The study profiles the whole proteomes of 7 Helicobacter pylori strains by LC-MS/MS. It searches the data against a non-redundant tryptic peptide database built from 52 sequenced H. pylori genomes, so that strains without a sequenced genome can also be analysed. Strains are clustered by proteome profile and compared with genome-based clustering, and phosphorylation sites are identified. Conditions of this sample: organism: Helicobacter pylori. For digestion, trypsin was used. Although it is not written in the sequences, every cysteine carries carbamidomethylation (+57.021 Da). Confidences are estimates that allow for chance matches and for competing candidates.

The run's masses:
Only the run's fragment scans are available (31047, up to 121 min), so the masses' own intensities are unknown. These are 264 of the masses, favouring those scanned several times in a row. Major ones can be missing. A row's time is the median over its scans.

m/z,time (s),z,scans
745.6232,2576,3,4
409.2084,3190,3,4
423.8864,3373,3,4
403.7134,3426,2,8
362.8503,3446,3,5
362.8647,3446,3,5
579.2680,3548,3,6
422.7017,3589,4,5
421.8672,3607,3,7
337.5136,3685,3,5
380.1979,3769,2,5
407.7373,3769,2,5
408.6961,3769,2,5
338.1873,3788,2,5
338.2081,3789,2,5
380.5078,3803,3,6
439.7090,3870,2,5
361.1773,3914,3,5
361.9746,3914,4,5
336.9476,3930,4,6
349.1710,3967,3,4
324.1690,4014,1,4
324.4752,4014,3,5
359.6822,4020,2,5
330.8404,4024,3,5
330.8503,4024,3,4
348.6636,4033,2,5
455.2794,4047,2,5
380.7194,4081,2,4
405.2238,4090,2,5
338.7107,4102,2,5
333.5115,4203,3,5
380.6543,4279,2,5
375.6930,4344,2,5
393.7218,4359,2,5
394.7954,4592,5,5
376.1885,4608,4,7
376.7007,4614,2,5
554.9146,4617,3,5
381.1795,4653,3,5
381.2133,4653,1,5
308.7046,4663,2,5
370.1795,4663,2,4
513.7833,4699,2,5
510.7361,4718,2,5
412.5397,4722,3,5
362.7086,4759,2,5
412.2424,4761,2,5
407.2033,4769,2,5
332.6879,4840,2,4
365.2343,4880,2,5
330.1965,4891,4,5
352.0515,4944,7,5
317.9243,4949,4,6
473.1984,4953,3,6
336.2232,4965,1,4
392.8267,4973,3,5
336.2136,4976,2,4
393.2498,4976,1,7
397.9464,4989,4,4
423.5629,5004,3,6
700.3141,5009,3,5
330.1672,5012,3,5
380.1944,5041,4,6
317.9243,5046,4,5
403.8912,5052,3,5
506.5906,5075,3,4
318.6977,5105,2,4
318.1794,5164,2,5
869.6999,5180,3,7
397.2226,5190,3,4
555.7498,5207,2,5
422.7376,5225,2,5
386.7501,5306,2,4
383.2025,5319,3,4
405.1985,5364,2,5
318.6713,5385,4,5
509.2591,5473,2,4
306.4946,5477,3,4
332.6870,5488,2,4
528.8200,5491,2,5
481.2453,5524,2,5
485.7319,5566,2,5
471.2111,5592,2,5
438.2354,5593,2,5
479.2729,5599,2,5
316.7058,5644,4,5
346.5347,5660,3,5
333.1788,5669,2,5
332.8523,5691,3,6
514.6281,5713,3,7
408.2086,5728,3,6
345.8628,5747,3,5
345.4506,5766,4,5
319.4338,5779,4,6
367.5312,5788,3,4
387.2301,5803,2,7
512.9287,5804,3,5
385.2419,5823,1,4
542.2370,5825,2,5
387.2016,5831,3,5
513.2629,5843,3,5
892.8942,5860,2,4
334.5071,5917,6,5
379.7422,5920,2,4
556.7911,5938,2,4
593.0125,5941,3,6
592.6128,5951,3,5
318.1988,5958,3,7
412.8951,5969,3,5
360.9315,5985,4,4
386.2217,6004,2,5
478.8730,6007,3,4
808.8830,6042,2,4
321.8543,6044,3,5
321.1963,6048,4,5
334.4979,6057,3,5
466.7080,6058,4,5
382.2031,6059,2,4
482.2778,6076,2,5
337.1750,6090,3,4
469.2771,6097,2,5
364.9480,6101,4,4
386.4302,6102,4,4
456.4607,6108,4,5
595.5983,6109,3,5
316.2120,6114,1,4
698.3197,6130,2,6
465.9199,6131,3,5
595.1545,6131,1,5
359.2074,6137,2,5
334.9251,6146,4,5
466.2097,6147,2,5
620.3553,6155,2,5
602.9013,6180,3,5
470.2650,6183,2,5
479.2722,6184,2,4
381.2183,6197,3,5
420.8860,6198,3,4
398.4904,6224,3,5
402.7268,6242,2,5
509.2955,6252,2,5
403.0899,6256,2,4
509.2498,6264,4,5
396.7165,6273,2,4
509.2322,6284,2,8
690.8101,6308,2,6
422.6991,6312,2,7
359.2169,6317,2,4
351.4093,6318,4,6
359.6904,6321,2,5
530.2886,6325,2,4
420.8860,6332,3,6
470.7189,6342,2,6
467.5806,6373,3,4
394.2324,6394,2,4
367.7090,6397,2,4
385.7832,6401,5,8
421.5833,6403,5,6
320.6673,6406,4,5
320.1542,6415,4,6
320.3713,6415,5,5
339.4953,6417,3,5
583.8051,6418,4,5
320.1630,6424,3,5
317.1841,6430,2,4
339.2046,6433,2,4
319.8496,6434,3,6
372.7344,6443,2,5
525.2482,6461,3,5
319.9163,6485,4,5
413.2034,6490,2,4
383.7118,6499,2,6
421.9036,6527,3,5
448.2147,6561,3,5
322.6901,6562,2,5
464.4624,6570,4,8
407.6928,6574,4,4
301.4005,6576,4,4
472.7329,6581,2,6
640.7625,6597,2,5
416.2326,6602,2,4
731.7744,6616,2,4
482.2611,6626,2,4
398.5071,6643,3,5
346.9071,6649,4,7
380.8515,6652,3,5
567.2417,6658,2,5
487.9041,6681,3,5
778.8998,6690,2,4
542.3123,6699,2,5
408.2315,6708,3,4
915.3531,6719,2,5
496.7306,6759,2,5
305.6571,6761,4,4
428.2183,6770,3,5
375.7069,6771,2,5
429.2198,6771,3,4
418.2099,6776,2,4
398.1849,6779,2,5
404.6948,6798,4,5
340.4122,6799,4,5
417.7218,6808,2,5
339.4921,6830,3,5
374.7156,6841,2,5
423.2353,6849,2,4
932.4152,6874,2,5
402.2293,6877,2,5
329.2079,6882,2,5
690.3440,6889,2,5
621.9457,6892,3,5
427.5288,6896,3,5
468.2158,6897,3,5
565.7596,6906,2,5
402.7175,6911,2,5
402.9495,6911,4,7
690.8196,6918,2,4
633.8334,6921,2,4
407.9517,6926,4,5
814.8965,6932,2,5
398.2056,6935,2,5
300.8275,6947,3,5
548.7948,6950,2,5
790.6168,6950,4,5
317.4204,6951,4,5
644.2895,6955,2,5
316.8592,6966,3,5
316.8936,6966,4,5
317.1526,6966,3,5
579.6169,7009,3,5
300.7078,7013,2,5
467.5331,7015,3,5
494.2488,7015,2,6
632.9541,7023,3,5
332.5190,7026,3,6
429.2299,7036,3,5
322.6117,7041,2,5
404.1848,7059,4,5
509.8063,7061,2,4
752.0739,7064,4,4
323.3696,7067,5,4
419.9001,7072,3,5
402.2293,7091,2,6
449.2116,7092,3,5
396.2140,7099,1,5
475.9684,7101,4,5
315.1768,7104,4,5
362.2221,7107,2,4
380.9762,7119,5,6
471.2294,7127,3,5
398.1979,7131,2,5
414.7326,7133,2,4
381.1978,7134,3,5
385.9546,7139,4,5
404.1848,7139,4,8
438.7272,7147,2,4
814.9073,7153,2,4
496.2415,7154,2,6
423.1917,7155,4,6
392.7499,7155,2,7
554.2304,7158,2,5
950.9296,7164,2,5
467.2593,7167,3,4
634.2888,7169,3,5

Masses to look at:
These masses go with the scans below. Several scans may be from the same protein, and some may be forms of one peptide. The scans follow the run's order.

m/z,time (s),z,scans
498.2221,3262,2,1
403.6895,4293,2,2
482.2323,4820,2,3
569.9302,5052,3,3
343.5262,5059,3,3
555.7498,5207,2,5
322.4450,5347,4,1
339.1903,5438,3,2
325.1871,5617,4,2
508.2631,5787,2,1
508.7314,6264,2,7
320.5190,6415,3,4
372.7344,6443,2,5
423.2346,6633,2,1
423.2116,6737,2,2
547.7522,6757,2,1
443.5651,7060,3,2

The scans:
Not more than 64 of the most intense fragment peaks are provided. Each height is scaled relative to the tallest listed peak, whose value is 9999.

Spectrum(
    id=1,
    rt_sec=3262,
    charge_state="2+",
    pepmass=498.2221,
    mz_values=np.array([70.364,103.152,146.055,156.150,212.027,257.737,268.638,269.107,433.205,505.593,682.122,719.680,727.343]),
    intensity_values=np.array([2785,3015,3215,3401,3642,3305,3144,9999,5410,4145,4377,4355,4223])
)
Ion assignments:
b2 269.11
y6 727.34
Candidate: MHNTSYSR (toss-up, 60%) or another sequence or form (toss-up, 40%)
Protein: Large ribosomal subunit protein bL20 (rplT, A0A0L0Q7E5), if the peptide is right

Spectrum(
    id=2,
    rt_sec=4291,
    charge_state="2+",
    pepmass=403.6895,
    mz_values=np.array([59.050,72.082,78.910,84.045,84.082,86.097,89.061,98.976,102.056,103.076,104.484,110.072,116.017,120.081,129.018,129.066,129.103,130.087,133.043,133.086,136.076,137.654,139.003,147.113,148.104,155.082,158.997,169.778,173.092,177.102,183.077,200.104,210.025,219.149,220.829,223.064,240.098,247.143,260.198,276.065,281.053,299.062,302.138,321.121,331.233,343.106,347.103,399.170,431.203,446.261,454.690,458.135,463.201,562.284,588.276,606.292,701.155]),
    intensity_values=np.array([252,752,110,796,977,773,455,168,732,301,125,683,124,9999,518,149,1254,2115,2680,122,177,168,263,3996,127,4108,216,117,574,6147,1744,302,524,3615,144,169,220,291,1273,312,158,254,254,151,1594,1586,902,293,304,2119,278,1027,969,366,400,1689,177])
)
Ion assignments:
y1 147.11
immonium C(cam) 133.04
y4 446.26
y1-NH3 130.09
b2-H2O 183.08
y5 606.29
y3 331.23
b3-H2O 343.11
y2 260.20
y1-H2O 129.10
b4-H2O 458.14
immonium K-NH3 84.08
ACD internal 347.10
immonium E-H2O 84.05
immonium L/I 86.10
a1 102.06
a2 173.09
y5-H2O 588.28
Candidate: EACDALK (near certain, 99%)
Protein: Beta-lactamase (hcpA, A5JG67)

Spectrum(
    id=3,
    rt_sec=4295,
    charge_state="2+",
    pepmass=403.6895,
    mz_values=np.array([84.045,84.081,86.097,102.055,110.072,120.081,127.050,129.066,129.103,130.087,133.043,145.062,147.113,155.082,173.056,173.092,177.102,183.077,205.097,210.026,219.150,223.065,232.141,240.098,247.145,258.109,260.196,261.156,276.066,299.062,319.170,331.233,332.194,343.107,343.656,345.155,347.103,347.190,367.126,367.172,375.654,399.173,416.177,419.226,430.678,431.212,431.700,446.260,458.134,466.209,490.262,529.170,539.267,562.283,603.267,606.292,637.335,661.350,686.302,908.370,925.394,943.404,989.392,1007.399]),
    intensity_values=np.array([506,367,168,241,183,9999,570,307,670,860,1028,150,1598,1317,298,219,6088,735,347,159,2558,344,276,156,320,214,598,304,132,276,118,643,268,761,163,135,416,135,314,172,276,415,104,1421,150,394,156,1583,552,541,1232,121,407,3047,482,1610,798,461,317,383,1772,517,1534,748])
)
Same precursor as scan 2 and at about the same time. The peaks in common include scan 2's y1, y2, y3, y4 and y5.
Ion assignments:
y5 606.29
y1 147.11
y4 446.26
immonium C(cam) 133.04
y1-NH3 130.09
b3-H2O 343.11
b2-H2O 183.08
y1-H2O 129.10
y3 331.23
y2 260.20
b4-H2O 458.13
immonium E-H2O 84.05
immonium K-NH3 84.08
a1 102.06
a2 173.09
immonium L/I 86.10
b5-H2O 529.17
Candidate: EACDALK (near certain, 99%)
Protein: Beta-lactamase (hcpA, A5JG67)

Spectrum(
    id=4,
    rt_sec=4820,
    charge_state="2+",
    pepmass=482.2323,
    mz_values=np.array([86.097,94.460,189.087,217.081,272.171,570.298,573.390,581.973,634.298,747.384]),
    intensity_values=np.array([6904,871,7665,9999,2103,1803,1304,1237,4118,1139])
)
Ion assignments:
b2 217.08
a2 189.09
immonium L/I 86.10
y5 634.30
y2 272.17
y5-CH4SO 570.30
y6 747.38
Candidate: SELNM[Oxidation]TPR (very likely, 90%)
Protein: a variant or close relative of ATP-dependent protease ATPase subunit HslU (hslU, O25254)

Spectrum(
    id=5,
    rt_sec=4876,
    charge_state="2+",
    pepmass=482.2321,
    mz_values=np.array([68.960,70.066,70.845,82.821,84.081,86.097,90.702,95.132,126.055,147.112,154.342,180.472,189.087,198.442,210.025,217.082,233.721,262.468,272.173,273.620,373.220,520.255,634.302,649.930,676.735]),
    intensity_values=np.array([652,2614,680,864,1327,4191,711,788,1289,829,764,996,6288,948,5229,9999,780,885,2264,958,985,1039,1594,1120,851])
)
Same precursor as scan 4. Shared peaks include scan 4's b2, y2 and y5.
Ion assignments:
b2 217.08
a2 189.09
immonium L/I 86.10
immonium P 70.07
y2 272.17
y5 634.30
y4 520.26
y3 373.22
Candidate: SELNM[Oxidation]TPR (near certain, 99%)
Protein: a variant or close relative of ATP-dependent protease ATPase subunit HslU (hslU, O25254)

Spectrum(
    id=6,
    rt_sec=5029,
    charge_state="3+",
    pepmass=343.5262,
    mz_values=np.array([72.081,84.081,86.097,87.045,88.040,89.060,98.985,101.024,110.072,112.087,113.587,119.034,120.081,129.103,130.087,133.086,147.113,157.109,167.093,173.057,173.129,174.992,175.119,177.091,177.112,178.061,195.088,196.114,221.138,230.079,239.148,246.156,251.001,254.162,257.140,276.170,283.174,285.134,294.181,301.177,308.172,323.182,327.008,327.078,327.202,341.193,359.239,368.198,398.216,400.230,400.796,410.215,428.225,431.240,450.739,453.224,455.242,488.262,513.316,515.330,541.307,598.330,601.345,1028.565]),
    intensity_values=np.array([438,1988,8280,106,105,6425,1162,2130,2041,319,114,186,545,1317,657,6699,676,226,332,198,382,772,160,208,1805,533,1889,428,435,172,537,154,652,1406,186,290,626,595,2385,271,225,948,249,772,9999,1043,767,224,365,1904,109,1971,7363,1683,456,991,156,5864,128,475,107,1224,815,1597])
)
Ion assignments:
immonium L/I 86.10
b4 428.23
y4 488.26
y2 294.18
immonium H 110.07
immonium K-NH3 84.08
b4-H2O 410.22
a4 400.23
GH internal 195.09
y3 431.24
precursor 1028.57
b2 254.16
y1-H2O 129.10
b6 598.33
b3 341.19
b3-H2O 323.18
y5 601.35
y1 147.11
y1-NH3 130.09
HF internal 285.13
immonium F 120.08
GH-CO internal 167.09
immonium R-NH3 112.09
y2-H2O 276.17
y5++ 301.18
LGH internal 308.17
b7++ 368.20
HF-CO internal 257.14
LGHF internal 455.24
a5 513.32
b5 541.31
Candidate: RPSSLGHFK (near certain, 99%)
Protein: ADP-glyceromanno-heptose 6-epimerase (rfaD, A0ABD7CDC5)

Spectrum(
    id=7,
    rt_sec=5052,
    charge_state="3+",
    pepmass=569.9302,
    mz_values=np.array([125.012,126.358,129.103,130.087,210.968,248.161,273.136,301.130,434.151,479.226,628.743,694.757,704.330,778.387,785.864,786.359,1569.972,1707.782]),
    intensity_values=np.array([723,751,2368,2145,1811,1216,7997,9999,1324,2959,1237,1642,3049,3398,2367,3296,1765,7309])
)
Ion assignments:
b2 301.13
a2 273.14
precursor 1707.78
y14++ isotope 786.36
y13++ 704.33
y1-H2O 129.10
y14++ 785.86
y1-NH3 130.09
y2 248.16
Candidate: HYTSAGVREPDSCTK (toss-up, 60%) or another sequence or form (toss-up, 40%)
Protein: a variant or close relative of Alginate lyase (B0X64_03130, A0A2A6YM26), if the peptide is right

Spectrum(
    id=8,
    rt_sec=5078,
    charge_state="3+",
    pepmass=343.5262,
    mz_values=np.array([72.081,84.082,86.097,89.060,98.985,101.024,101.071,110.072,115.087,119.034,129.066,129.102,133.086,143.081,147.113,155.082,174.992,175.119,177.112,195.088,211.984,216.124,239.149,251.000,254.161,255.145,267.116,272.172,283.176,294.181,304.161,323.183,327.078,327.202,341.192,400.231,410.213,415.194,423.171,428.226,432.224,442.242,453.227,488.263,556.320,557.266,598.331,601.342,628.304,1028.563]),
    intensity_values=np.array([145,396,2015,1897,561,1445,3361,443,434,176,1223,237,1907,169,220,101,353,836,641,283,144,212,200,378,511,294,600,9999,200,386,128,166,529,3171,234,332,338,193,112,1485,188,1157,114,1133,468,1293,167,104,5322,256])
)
The same precursor as scan 6. Recurring here: that scan's b2, b3, b4, b6, y1, y2, y4 and y5.
Ion assignments:
immonium L/I 86.10
b4 428.23
y4 488.26
b2 254.16
immonium H 110.07
immonium K-NH3 84.08
y2 294.18
b4-H2O 410.21
a4 400.23
precursor 1028.56
y1-H2O 129.10
b3 341.19
y1 147.11
y3++ 216.12
b6 598.33
b3-H2O 323.18
y5 601.34
Candidate: RPSSLGHFK (near certain, 99%)
Protein: ADP-glyceromanno-heptose 6-epimerase (rfaD, A0ABD7CDC5)

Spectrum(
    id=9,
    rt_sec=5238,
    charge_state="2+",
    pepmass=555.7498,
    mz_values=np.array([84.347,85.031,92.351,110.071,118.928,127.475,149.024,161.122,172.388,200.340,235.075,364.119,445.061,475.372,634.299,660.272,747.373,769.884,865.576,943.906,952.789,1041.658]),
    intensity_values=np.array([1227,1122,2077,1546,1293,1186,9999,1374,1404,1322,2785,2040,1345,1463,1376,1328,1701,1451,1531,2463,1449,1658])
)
Relative to scan 4, the neutral mass is about 147.04 Da heavier. Recurring here: that scan's y5 and y6. Moved by the same mass: scan 4's b2 to 364.12 (b3 here).
Ion assignments:
b2 235.08
b3 364.12
y6 747.37
y5 634.30
Candidate: M[Oxidation]SELNM[Oxidation]TPR (very likely, 90%)
Protein: a variant or close relative of ATP-dependent protease ATPase subunit HslU (hslU, O25254)

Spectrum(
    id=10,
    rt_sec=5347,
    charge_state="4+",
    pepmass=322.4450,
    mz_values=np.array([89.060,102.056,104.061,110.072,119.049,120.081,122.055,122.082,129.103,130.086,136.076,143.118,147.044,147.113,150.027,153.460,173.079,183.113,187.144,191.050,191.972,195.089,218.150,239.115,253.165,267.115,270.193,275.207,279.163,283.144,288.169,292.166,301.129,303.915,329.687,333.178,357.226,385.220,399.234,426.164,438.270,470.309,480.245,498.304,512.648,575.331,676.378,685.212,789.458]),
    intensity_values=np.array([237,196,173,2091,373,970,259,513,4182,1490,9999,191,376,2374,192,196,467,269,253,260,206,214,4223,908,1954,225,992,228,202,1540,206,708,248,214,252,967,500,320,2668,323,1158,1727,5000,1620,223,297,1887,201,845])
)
Ion assignments:
immonium Y 136.08
y1-H2O 129.10
b3 399.23
y1 147.11
immonium H 110.07
b2-NH3 253.17
y5 676.38
a4 470.31
b4 498.30
y1-NH3 130.09
y3 438.27
b2 270.19
TH internal 239.12
y6 789.46
YK internal 292.17
REV internal 385.22
y4 575.33
y5-H2O++ 329.69
HY internal 301.13
y2 275.21
y4++ 288.17
immonium E 102.06
Candidate: LREVITHYKK (near certain, 99%)
Protein: Serine--tRNA ligase (serS, A0ABD7CET9)

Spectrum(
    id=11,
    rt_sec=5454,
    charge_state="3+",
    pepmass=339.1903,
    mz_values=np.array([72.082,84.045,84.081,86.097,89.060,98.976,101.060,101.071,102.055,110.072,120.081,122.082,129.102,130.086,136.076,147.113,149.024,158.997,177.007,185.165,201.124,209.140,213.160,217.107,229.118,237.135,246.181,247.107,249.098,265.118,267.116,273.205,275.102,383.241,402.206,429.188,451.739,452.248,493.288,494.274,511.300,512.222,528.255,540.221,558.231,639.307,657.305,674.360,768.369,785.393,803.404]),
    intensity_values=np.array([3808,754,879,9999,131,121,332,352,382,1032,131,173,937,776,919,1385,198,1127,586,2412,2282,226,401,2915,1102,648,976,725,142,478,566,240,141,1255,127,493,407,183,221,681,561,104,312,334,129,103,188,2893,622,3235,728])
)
Ion assignments:
immonium L/I 86.10
immonium V 72.08
y6-H2O 785.39
y5 674.36
a2 185.17
VE-CO internal 201.12
y1 147.11
y3 383.24
VE internal 229.12
immonium H 110.07
y2 246.18
y1-H2O 129.10
immonium Y 136.08
immonium K-NH3 84.08
y1-NH3 130.09
immonium E-H2O 84.05
y6 803.40
y4-NH3 494.27
HV internal 237.14
y4 511.30
YQH internal 429.19
y7++ 451.74
b2 213.16
immonium E 102.06
immonium Q 101.07
YQHV internal 528.26
HV-CO internal 209.14
y4-H2O 493.29
EYQH internal 558.23
y6++ 402.21
Candidate: IVEYQHVK (near certain, 99%)
Protein: Elongation factor P (efp, P56004)

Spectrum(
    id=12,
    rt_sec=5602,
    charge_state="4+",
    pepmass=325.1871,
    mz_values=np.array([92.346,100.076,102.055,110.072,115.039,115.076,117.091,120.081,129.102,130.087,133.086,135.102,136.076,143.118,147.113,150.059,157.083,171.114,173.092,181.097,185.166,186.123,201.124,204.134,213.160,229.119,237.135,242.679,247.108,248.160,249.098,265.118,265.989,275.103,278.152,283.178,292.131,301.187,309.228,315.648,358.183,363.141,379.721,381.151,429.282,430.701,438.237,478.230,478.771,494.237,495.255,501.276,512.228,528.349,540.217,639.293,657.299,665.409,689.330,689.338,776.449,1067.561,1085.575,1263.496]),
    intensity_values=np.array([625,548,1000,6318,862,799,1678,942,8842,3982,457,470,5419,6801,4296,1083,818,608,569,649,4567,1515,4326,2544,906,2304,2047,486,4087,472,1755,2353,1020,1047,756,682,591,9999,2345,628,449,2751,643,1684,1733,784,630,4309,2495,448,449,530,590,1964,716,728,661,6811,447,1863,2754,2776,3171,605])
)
Against scan 11, this peptide measures about 282.17 Da heavier. Shared peaks include scan 11's b2 and y1. Moved by the same mass: scan 11's y2 to 528.35 (y5 here), y3 to 665.41 (y6 here), y6 to 1085.58 (y9 here).
Ion assignments:
y3 301.19
y1-H2O 129.10
y6 665.41
immonium H 110.07
immonium Y 136.08
a2 185.17
VE-CO internal 201.12
y1 147.11
y1-NH3 130.09
y9 1085.58
y9-H2O 1067.56
y7-NH3 776.45
y2 204.13
y8++ 478.77
VE internal 229.12
HV internal 237.14
y5 528.35
y4 429.28
y2-H2O 186.12
immonium E 102.06
b2 213.16
y3-H2O 283.18
YQ internal 292.13
Candidate: IVEYQHVKPGK (near certain, 99%)
Protein: Elongation factor P (efp, P56004)

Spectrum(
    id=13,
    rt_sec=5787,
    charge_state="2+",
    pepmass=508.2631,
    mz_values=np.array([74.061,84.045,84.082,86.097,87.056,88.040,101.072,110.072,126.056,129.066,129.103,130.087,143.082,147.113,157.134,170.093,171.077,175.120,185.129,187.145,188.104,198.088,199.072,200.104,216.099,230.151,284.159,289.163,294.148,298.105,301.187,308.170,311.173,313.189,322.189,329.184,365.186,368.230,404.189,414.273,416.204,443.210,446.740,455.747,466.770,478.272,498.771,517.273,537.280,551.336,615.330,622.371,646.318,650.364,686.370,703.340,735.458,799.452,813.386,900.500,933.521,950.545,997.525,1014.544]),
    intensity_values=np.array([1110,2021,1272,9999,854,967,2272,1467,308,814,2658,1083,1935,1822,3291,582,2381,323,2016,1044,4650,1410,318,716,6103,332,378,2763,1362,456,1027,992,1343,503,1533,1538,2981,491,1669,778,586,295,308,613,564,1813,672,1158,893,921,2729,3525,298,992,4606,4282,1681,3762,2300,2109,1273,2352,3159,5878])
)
Ion assignments:
immonium L/I 86.10
y6 703.34
a2 157.13
y2 289.16
y7-H2O 813.39
immonium Q 101.07
immonium E-H2O 84.05
b2 185.13
y3 404.19
y4 517.27
immonium D 88.04
immonium N 87.06
y7++ 416.20
b3 313.19
y1 175.12
y5 646.32
y8-NH3++ 443.21
Candidate: IAQGELDNR (near certain, 99%)
Protein: a variant or close relative of ATP-dependent protease ATPase subunit HslU (hslU, O25254)
Probable co-eluting peptide: NTLAHIAM[Oxidation]K, 2+, precursor 507.77. Ions: y1 147.11, b2 216.10, y2 294.15, b3 329.18, y3 365.19, y4 478.27, b5 537.28, y5 615.33, b6 650.36, y6 686.37, y7 799.45, y8 900.50

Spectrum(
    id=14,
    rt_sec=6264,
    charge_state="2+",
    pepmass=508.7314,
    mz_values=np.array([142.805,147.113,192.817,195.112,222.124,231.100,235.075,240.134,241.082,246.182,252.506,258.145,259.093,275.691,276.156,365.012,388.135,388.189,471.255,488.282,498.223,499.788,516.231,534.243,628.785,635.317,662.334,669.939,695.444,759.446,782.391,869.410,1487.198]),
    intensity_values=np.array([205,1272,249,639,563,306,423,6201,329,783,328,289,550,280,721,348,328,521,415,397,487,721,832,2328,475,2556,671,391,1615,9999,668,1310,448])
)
Ion assignments:
y5 635.32
y7 869.41
y1 147.11
y2 246.18
y6 782.39
b2 235.08
y4-NH3 471.26
y4 488.28
Candidate: M[Oxidation]SFM[Oxidation]QNVK (near certain, 99%)
Protein: Phosphoglycerate kinase (pgk, Q9ZJP1)

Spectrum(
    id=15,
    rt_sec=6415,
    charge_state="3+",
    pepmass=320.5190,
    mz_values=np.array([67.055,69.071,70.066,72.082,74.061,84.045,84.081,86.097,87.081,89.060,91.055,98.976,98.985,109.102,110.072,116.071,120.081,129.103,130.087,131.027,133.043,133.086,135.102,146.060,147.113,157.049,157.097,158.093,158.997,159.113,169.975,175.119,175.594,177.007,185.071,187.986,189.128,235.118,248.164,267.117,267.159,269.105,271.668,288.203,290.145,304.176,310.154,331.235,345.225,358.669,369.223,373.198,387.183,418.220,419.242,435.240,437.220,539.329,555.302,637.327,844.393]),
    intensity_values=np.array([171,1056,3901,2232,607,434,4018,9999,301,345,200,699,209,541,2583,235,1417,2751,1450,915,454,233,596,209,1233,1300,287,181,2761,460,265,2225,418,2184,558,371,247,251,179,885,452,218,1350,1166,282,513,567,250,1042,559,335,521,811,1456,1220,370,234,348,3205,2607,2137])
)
Ion assignments:
immonium L/I 86.10
immonium K-NH3 84.08
immonium P 70.07
y1-H2O 129.10
b3 418.22
y1-NH3 130.09
immonium F 120.08
y5++ 271.67
y1 147.11
y1++ 74.06
b2 304.18
y3 331.24
Candidate: RFNPNAIK (likely, 70%) or another sequence or form (long shot, 30%)
Protein: Cell division protein FstI (BIZ48_02280, A0A1Q9JAI1), if the peptide is right

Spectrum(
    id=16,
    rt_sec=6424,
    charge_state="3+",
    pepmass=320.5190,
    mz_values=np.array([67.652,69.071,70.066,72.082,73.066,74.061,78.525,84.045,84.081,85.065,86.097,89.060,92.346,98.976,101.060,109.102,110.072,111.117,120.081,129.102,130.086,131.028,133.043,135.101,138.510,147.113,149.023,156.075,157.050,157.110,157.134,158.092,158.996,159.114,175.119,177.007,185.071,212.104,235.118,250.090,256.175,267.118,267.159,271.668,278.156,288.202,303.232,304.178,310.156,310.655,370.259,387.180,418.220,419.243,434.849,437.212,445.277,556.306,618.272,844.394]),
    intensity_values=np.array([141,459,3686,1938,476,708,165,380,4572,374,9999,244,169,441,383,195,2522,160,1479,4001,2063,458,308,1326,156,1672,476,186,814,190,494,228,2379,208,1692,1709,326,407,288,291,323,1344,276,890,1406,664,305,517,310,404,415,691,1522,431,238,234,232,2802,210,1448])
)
Ion assignments:
immonium L/I 86.10
immonium K-NH3 84.08
y1-H2O 129.10
immonium P 70.07
y1-NH3 130.09
y1 147.11
b3 418.22
immonium F 120.08
y5++ 271.67
y1++ 74.06
b2 304.18
y4 445.28
Candidate: RFNPNAIK (very likely, 90%)
Protein: Cell division protein FstI (BIZ48_02280, A0A1Q9JAI1)

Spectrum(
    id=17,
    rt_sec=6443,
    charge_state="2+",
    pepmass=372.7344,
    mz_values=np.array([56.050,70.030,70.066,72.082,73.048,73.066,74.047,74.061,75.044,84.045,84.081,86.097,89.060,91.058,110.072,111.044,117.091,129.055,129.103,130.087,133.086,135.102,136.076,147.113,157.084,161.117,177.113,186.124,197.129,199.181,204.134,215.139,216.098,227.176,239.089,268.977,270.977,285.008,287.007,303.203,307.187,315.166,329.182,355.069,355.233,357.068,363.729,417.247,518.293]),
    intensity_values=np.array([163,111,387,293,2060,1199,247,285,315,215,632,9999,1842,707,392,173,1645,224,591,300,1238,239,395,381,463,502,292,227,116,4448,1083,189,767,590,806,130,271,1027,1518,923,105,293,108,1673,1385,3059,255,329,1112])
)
Ion assignments:
immonium L/I 86.10
a2 199.18
y5 518.29
y2 204.13
y3 303.20
TN internal 216.10
immonium K-NH3 84.08
y1-H2O 129.10
b2 227.18
y1 147.11
y4 417.25
y1-NH3 130.09
immonium V 72.08
TNV internal 315.17
immonium T 74.06
precursor-H2O++ 363.73
y2-H2O 186.12
LT internal 215.14
LT-H2O internal 197.13
LTN internal 329.18
y6-H2O++ 307.19
Candidate: LLTNVGK (near certain, 98%)
Protein: Uncharacterized HIT-like protein HP_0404 (HP_0404, P64382)

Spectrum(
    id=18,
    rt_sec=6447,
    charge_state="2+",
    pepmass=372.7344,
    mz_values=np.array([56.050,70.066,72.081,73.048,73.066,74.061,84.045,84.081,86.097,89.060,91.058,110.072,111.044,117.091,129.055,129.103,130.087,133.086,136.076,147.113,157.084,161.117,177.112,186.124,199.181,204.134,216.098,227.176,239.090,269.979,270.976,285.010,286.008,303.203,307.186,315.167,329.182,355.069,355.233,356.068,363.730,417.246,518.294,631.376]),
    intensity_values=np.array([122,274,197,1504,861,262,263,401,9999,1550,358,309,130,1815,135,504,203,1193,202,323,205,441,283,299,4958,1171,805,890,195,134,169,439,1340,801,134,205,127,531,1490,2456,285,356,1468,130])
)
The same precursor as scan 17 and at about the same time. The peaks in common include scan 17's b2, y1, y2, y3, y4 and y5.
Ion assignments:
immonium L/I 86.10
a2 199.18
y5 518.29
y2 204.13
b2 227.18
TN internal 216.10
y3 303.20
y1-H2O 129.10
immonium K-NH3 84.08
y4 417.25
y1 147.11
y2-H2O 186.12
precursor-H2O++ 363.73
immonium T 74.06
TNV internal 315.17
y1-NH3 130.09
immonium V 72.08
y6-H2O++ 307.19
y6 631.38
LTN internal 329.18
Candidate: LLTNVGK (near certain, 99%)
Protein: Uncharacterized HIT-like protein HP_0404 (HP_0404, P64382)

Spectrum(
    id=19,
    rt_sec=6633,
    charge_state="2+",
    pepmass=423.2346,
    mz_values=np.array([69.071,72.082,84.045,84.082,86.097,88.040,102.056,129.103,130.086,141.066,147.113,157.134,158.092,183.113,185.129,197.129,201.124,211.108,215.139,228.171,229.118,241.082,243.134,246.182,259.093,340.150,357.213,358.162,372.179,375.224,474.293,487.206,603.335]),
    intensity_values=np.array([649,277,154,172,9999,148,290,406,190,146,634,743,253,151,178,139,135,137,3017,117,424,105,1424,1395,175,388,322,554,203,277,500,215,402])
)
Ion assignments:
immonium L/I 86.10
a2 215.14
b2 243.13
y2 246.18
y1 147.11
EEV internal 358.16
y4 474.29
EV internal 229.12
y1-H2O 129.10
y5 603.34
EEV-H2O internal 340.15
y3-H2O 357.21
immonium E 102.06
y3 375.22
immonium V 72.08
EEVE internal 487.21
b3 372.18
y1-NH3 130.09
EE internal 259.09
immonium K-NH3 84.08
immonium E-H2O 84.05
EV-H2O internal 211.11
EV-CO internal 201.12
y2-H2O 228.17
EE-H2O internal 241.08
Candidate: IEEVEVK (near certain, 99%)
Protein: HtrA (htrA, A0A5P6A7B6)

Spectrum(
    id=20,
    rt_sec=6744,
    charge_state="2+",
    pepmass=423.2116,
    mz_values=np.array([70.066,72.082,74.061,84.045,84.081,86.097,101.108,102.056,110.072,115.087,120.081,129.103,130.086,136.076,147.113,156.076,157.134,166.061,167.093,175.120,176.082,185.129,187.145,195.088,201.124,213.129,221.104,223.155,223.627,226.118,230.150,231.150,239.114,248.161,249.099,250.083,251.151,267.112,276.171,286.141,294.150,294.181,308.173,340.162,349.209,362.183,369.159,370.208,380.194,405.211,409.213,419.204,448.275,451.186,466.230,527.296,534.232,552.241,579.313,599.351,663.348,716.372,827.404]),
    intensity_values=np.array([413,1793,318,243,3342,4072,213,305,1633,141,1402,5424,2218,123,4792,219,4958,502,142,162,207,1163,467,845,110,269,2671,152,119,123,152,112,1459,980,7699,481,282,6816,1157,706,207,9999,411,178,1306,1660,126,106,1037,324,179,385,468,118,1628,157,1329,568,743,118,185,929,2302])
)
Ion assignments:
y2 294.18
b2-H2O 249.10
b2 267.11
y1-H2O 129.10
y1 147.11
immonium L/I 86.10
immonium K-NH3 84.08
y1-NH3 130.09
b3-H2O 362.18
immonium H 110.07
y4 466.23
a2 239.11
immonium F 120.08
b5-H2O 534.23
y2-H2O 276.17
b3 380.19
y6 716.37
y5 579.31
LGD internal 286.14
b5 552.24
HLG internal 308.17
b4-H2O 419.20
a1 102.06
HL internal 251.15
immonium E-H2O 84.05
immonium K 101.11
y3 409.21
HL-CO internal 223.16
Candidate: EHLGDFK (near certain, 99%)
Protein: ADP-glyceromanno-heptose 6-epimerase (rfaD, A0ABD7CDC5)

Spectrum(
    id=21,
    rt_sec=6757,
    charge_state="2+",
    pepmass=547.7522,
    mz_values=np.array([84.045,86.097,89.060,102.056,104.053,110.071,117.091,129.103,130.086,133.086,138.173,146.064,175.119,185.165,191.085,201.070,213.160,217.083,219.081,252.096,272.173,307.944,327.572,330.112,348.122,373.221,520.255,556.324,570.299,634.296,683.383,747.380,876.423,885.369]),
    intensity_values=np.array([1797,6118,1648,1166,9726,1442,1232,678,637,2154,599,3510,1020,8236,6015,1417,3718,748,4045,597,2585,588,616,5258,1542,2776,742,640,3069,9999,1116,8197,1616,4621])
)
Compared with scan 9, this peptide measures about 16.00 Da lighter. Shared peaks include that scan's y5 and y6. Shifted by that mass: scan 9's b2 to 219.08, b3 to 348.12.
Ion assignments:
y5 634.30
immonium M 104.05
y6 747.38
immonium L/I 86.10
a2 191.09
b3-H2O 330.11
b2 219.08
y5-CH4SO 570.30
y3 373.22
y2 272.17
immonium E-H2O 84.05
y7 876.42
b3 348.12
b2-H2O 201.07
immonium E 102.06
y6-CH4SO 683.38
y1 175.12
SE internal 217.08
y4 520.26
Candidate: MSELNM[Oxidation]TPR (near certain, 99%)
Protein: a variant or close relative of ATP-dependent protease ATPase subunit HslU (hslU, O25254)

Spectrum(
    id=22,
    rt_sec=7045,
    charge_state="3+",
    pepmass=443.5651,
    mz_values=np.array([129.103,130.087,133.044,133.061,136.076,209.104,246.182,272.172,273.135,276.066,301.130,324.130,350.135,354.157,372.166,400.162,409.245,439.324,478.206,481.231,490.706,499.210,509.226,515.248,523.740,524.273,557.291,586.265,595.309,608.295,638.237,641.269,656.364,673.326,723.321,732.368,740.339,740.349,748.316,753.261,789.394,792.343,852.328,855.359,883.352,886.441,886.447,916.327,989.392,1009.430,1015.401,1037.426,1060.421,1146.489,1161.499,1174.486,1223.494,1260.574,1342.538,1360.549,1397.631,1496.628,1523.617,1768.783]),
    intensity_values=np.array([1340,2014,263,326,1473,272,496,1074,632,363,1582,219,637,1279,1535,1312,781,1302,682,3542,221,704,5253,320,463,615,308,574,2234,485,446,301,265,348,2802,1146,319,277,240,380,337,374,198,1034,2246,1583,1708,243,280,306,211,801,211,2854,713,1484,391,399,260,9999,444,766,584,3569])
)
Ion assignments:
y2 272.17
y6 673.33
b5 557.29
b6 656.36
Candidate: KEELGVSAQDPR (very likely, 90%)
Protein: RelA/SpoT family protein (HG562_03060, A0AAE7TS72)

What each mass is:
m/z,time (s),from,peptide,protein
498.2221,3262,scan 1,MHNTSYSR (uncertain),"rplT, if the peptide is right"
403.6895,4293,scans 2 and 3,EACDALK,hcpA
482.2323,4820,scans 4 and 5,SELNM[Oxidation]TPR,a variant or close relative of hslU
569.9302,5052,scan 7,HYTSAGVREPDSCTK (uncertain),"a variant or close relative of Alginate lyase (A0A2A6YM26), if the peptide is right"
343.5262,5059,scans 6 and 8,RPSSLGHFK,rfaD
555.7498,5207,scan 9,M[Oxidation]SELNM[Oxidation]TPR,a variant or close relative of hslU
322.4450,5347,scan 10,LREVITHYKK,serS
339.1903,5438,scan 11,IVEYQHVK,efp
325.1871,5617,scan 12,IVEYQHVKPGK,efp
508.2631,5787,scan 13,IAQGELDNR,a variant or close relative of hslU
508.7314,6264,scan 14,M[Oxidation]SFM[Oxidation]QNVK,pgk
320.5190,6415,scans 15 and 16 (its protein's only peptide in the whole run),RFNPNAIK,Cell division protein FstI (A0A1Q9JAI1) (rests on one peptide)
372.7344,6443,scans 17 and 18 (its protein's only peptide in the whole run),LLTNVGK,HP_0404 (rests on one peptide)
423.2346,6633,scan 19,IEEVEVK,htrA
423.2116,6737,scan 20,EHLGDFK,rfaD
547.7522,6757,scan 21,MSELNM[Oxidation]TPR,a variant or close relative of hslU
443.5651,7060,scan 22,KEELGVSAQDPR,RelA/SpoT family protein (A0AAE7TS72)

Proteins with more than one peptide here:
- Scans 4, 5, 9, 13 and 21: 3 peptides of ATP-dependent protease ATPase subunit HslU (hslU, O25254) or of its close relatives.
- Scans 6, 8 and 20: 2 peptides of ADP-glyceromanno-heptose 6-epimerase (rfaD, A0ABD7CDC5). These scans cover residues 55-63 and 270-276 of its 330 residues.
- Scans 11 and 12: 2 peptides of Elongation factor P (efp, P56004). These scans cover residues 23-33 of its 187 residues.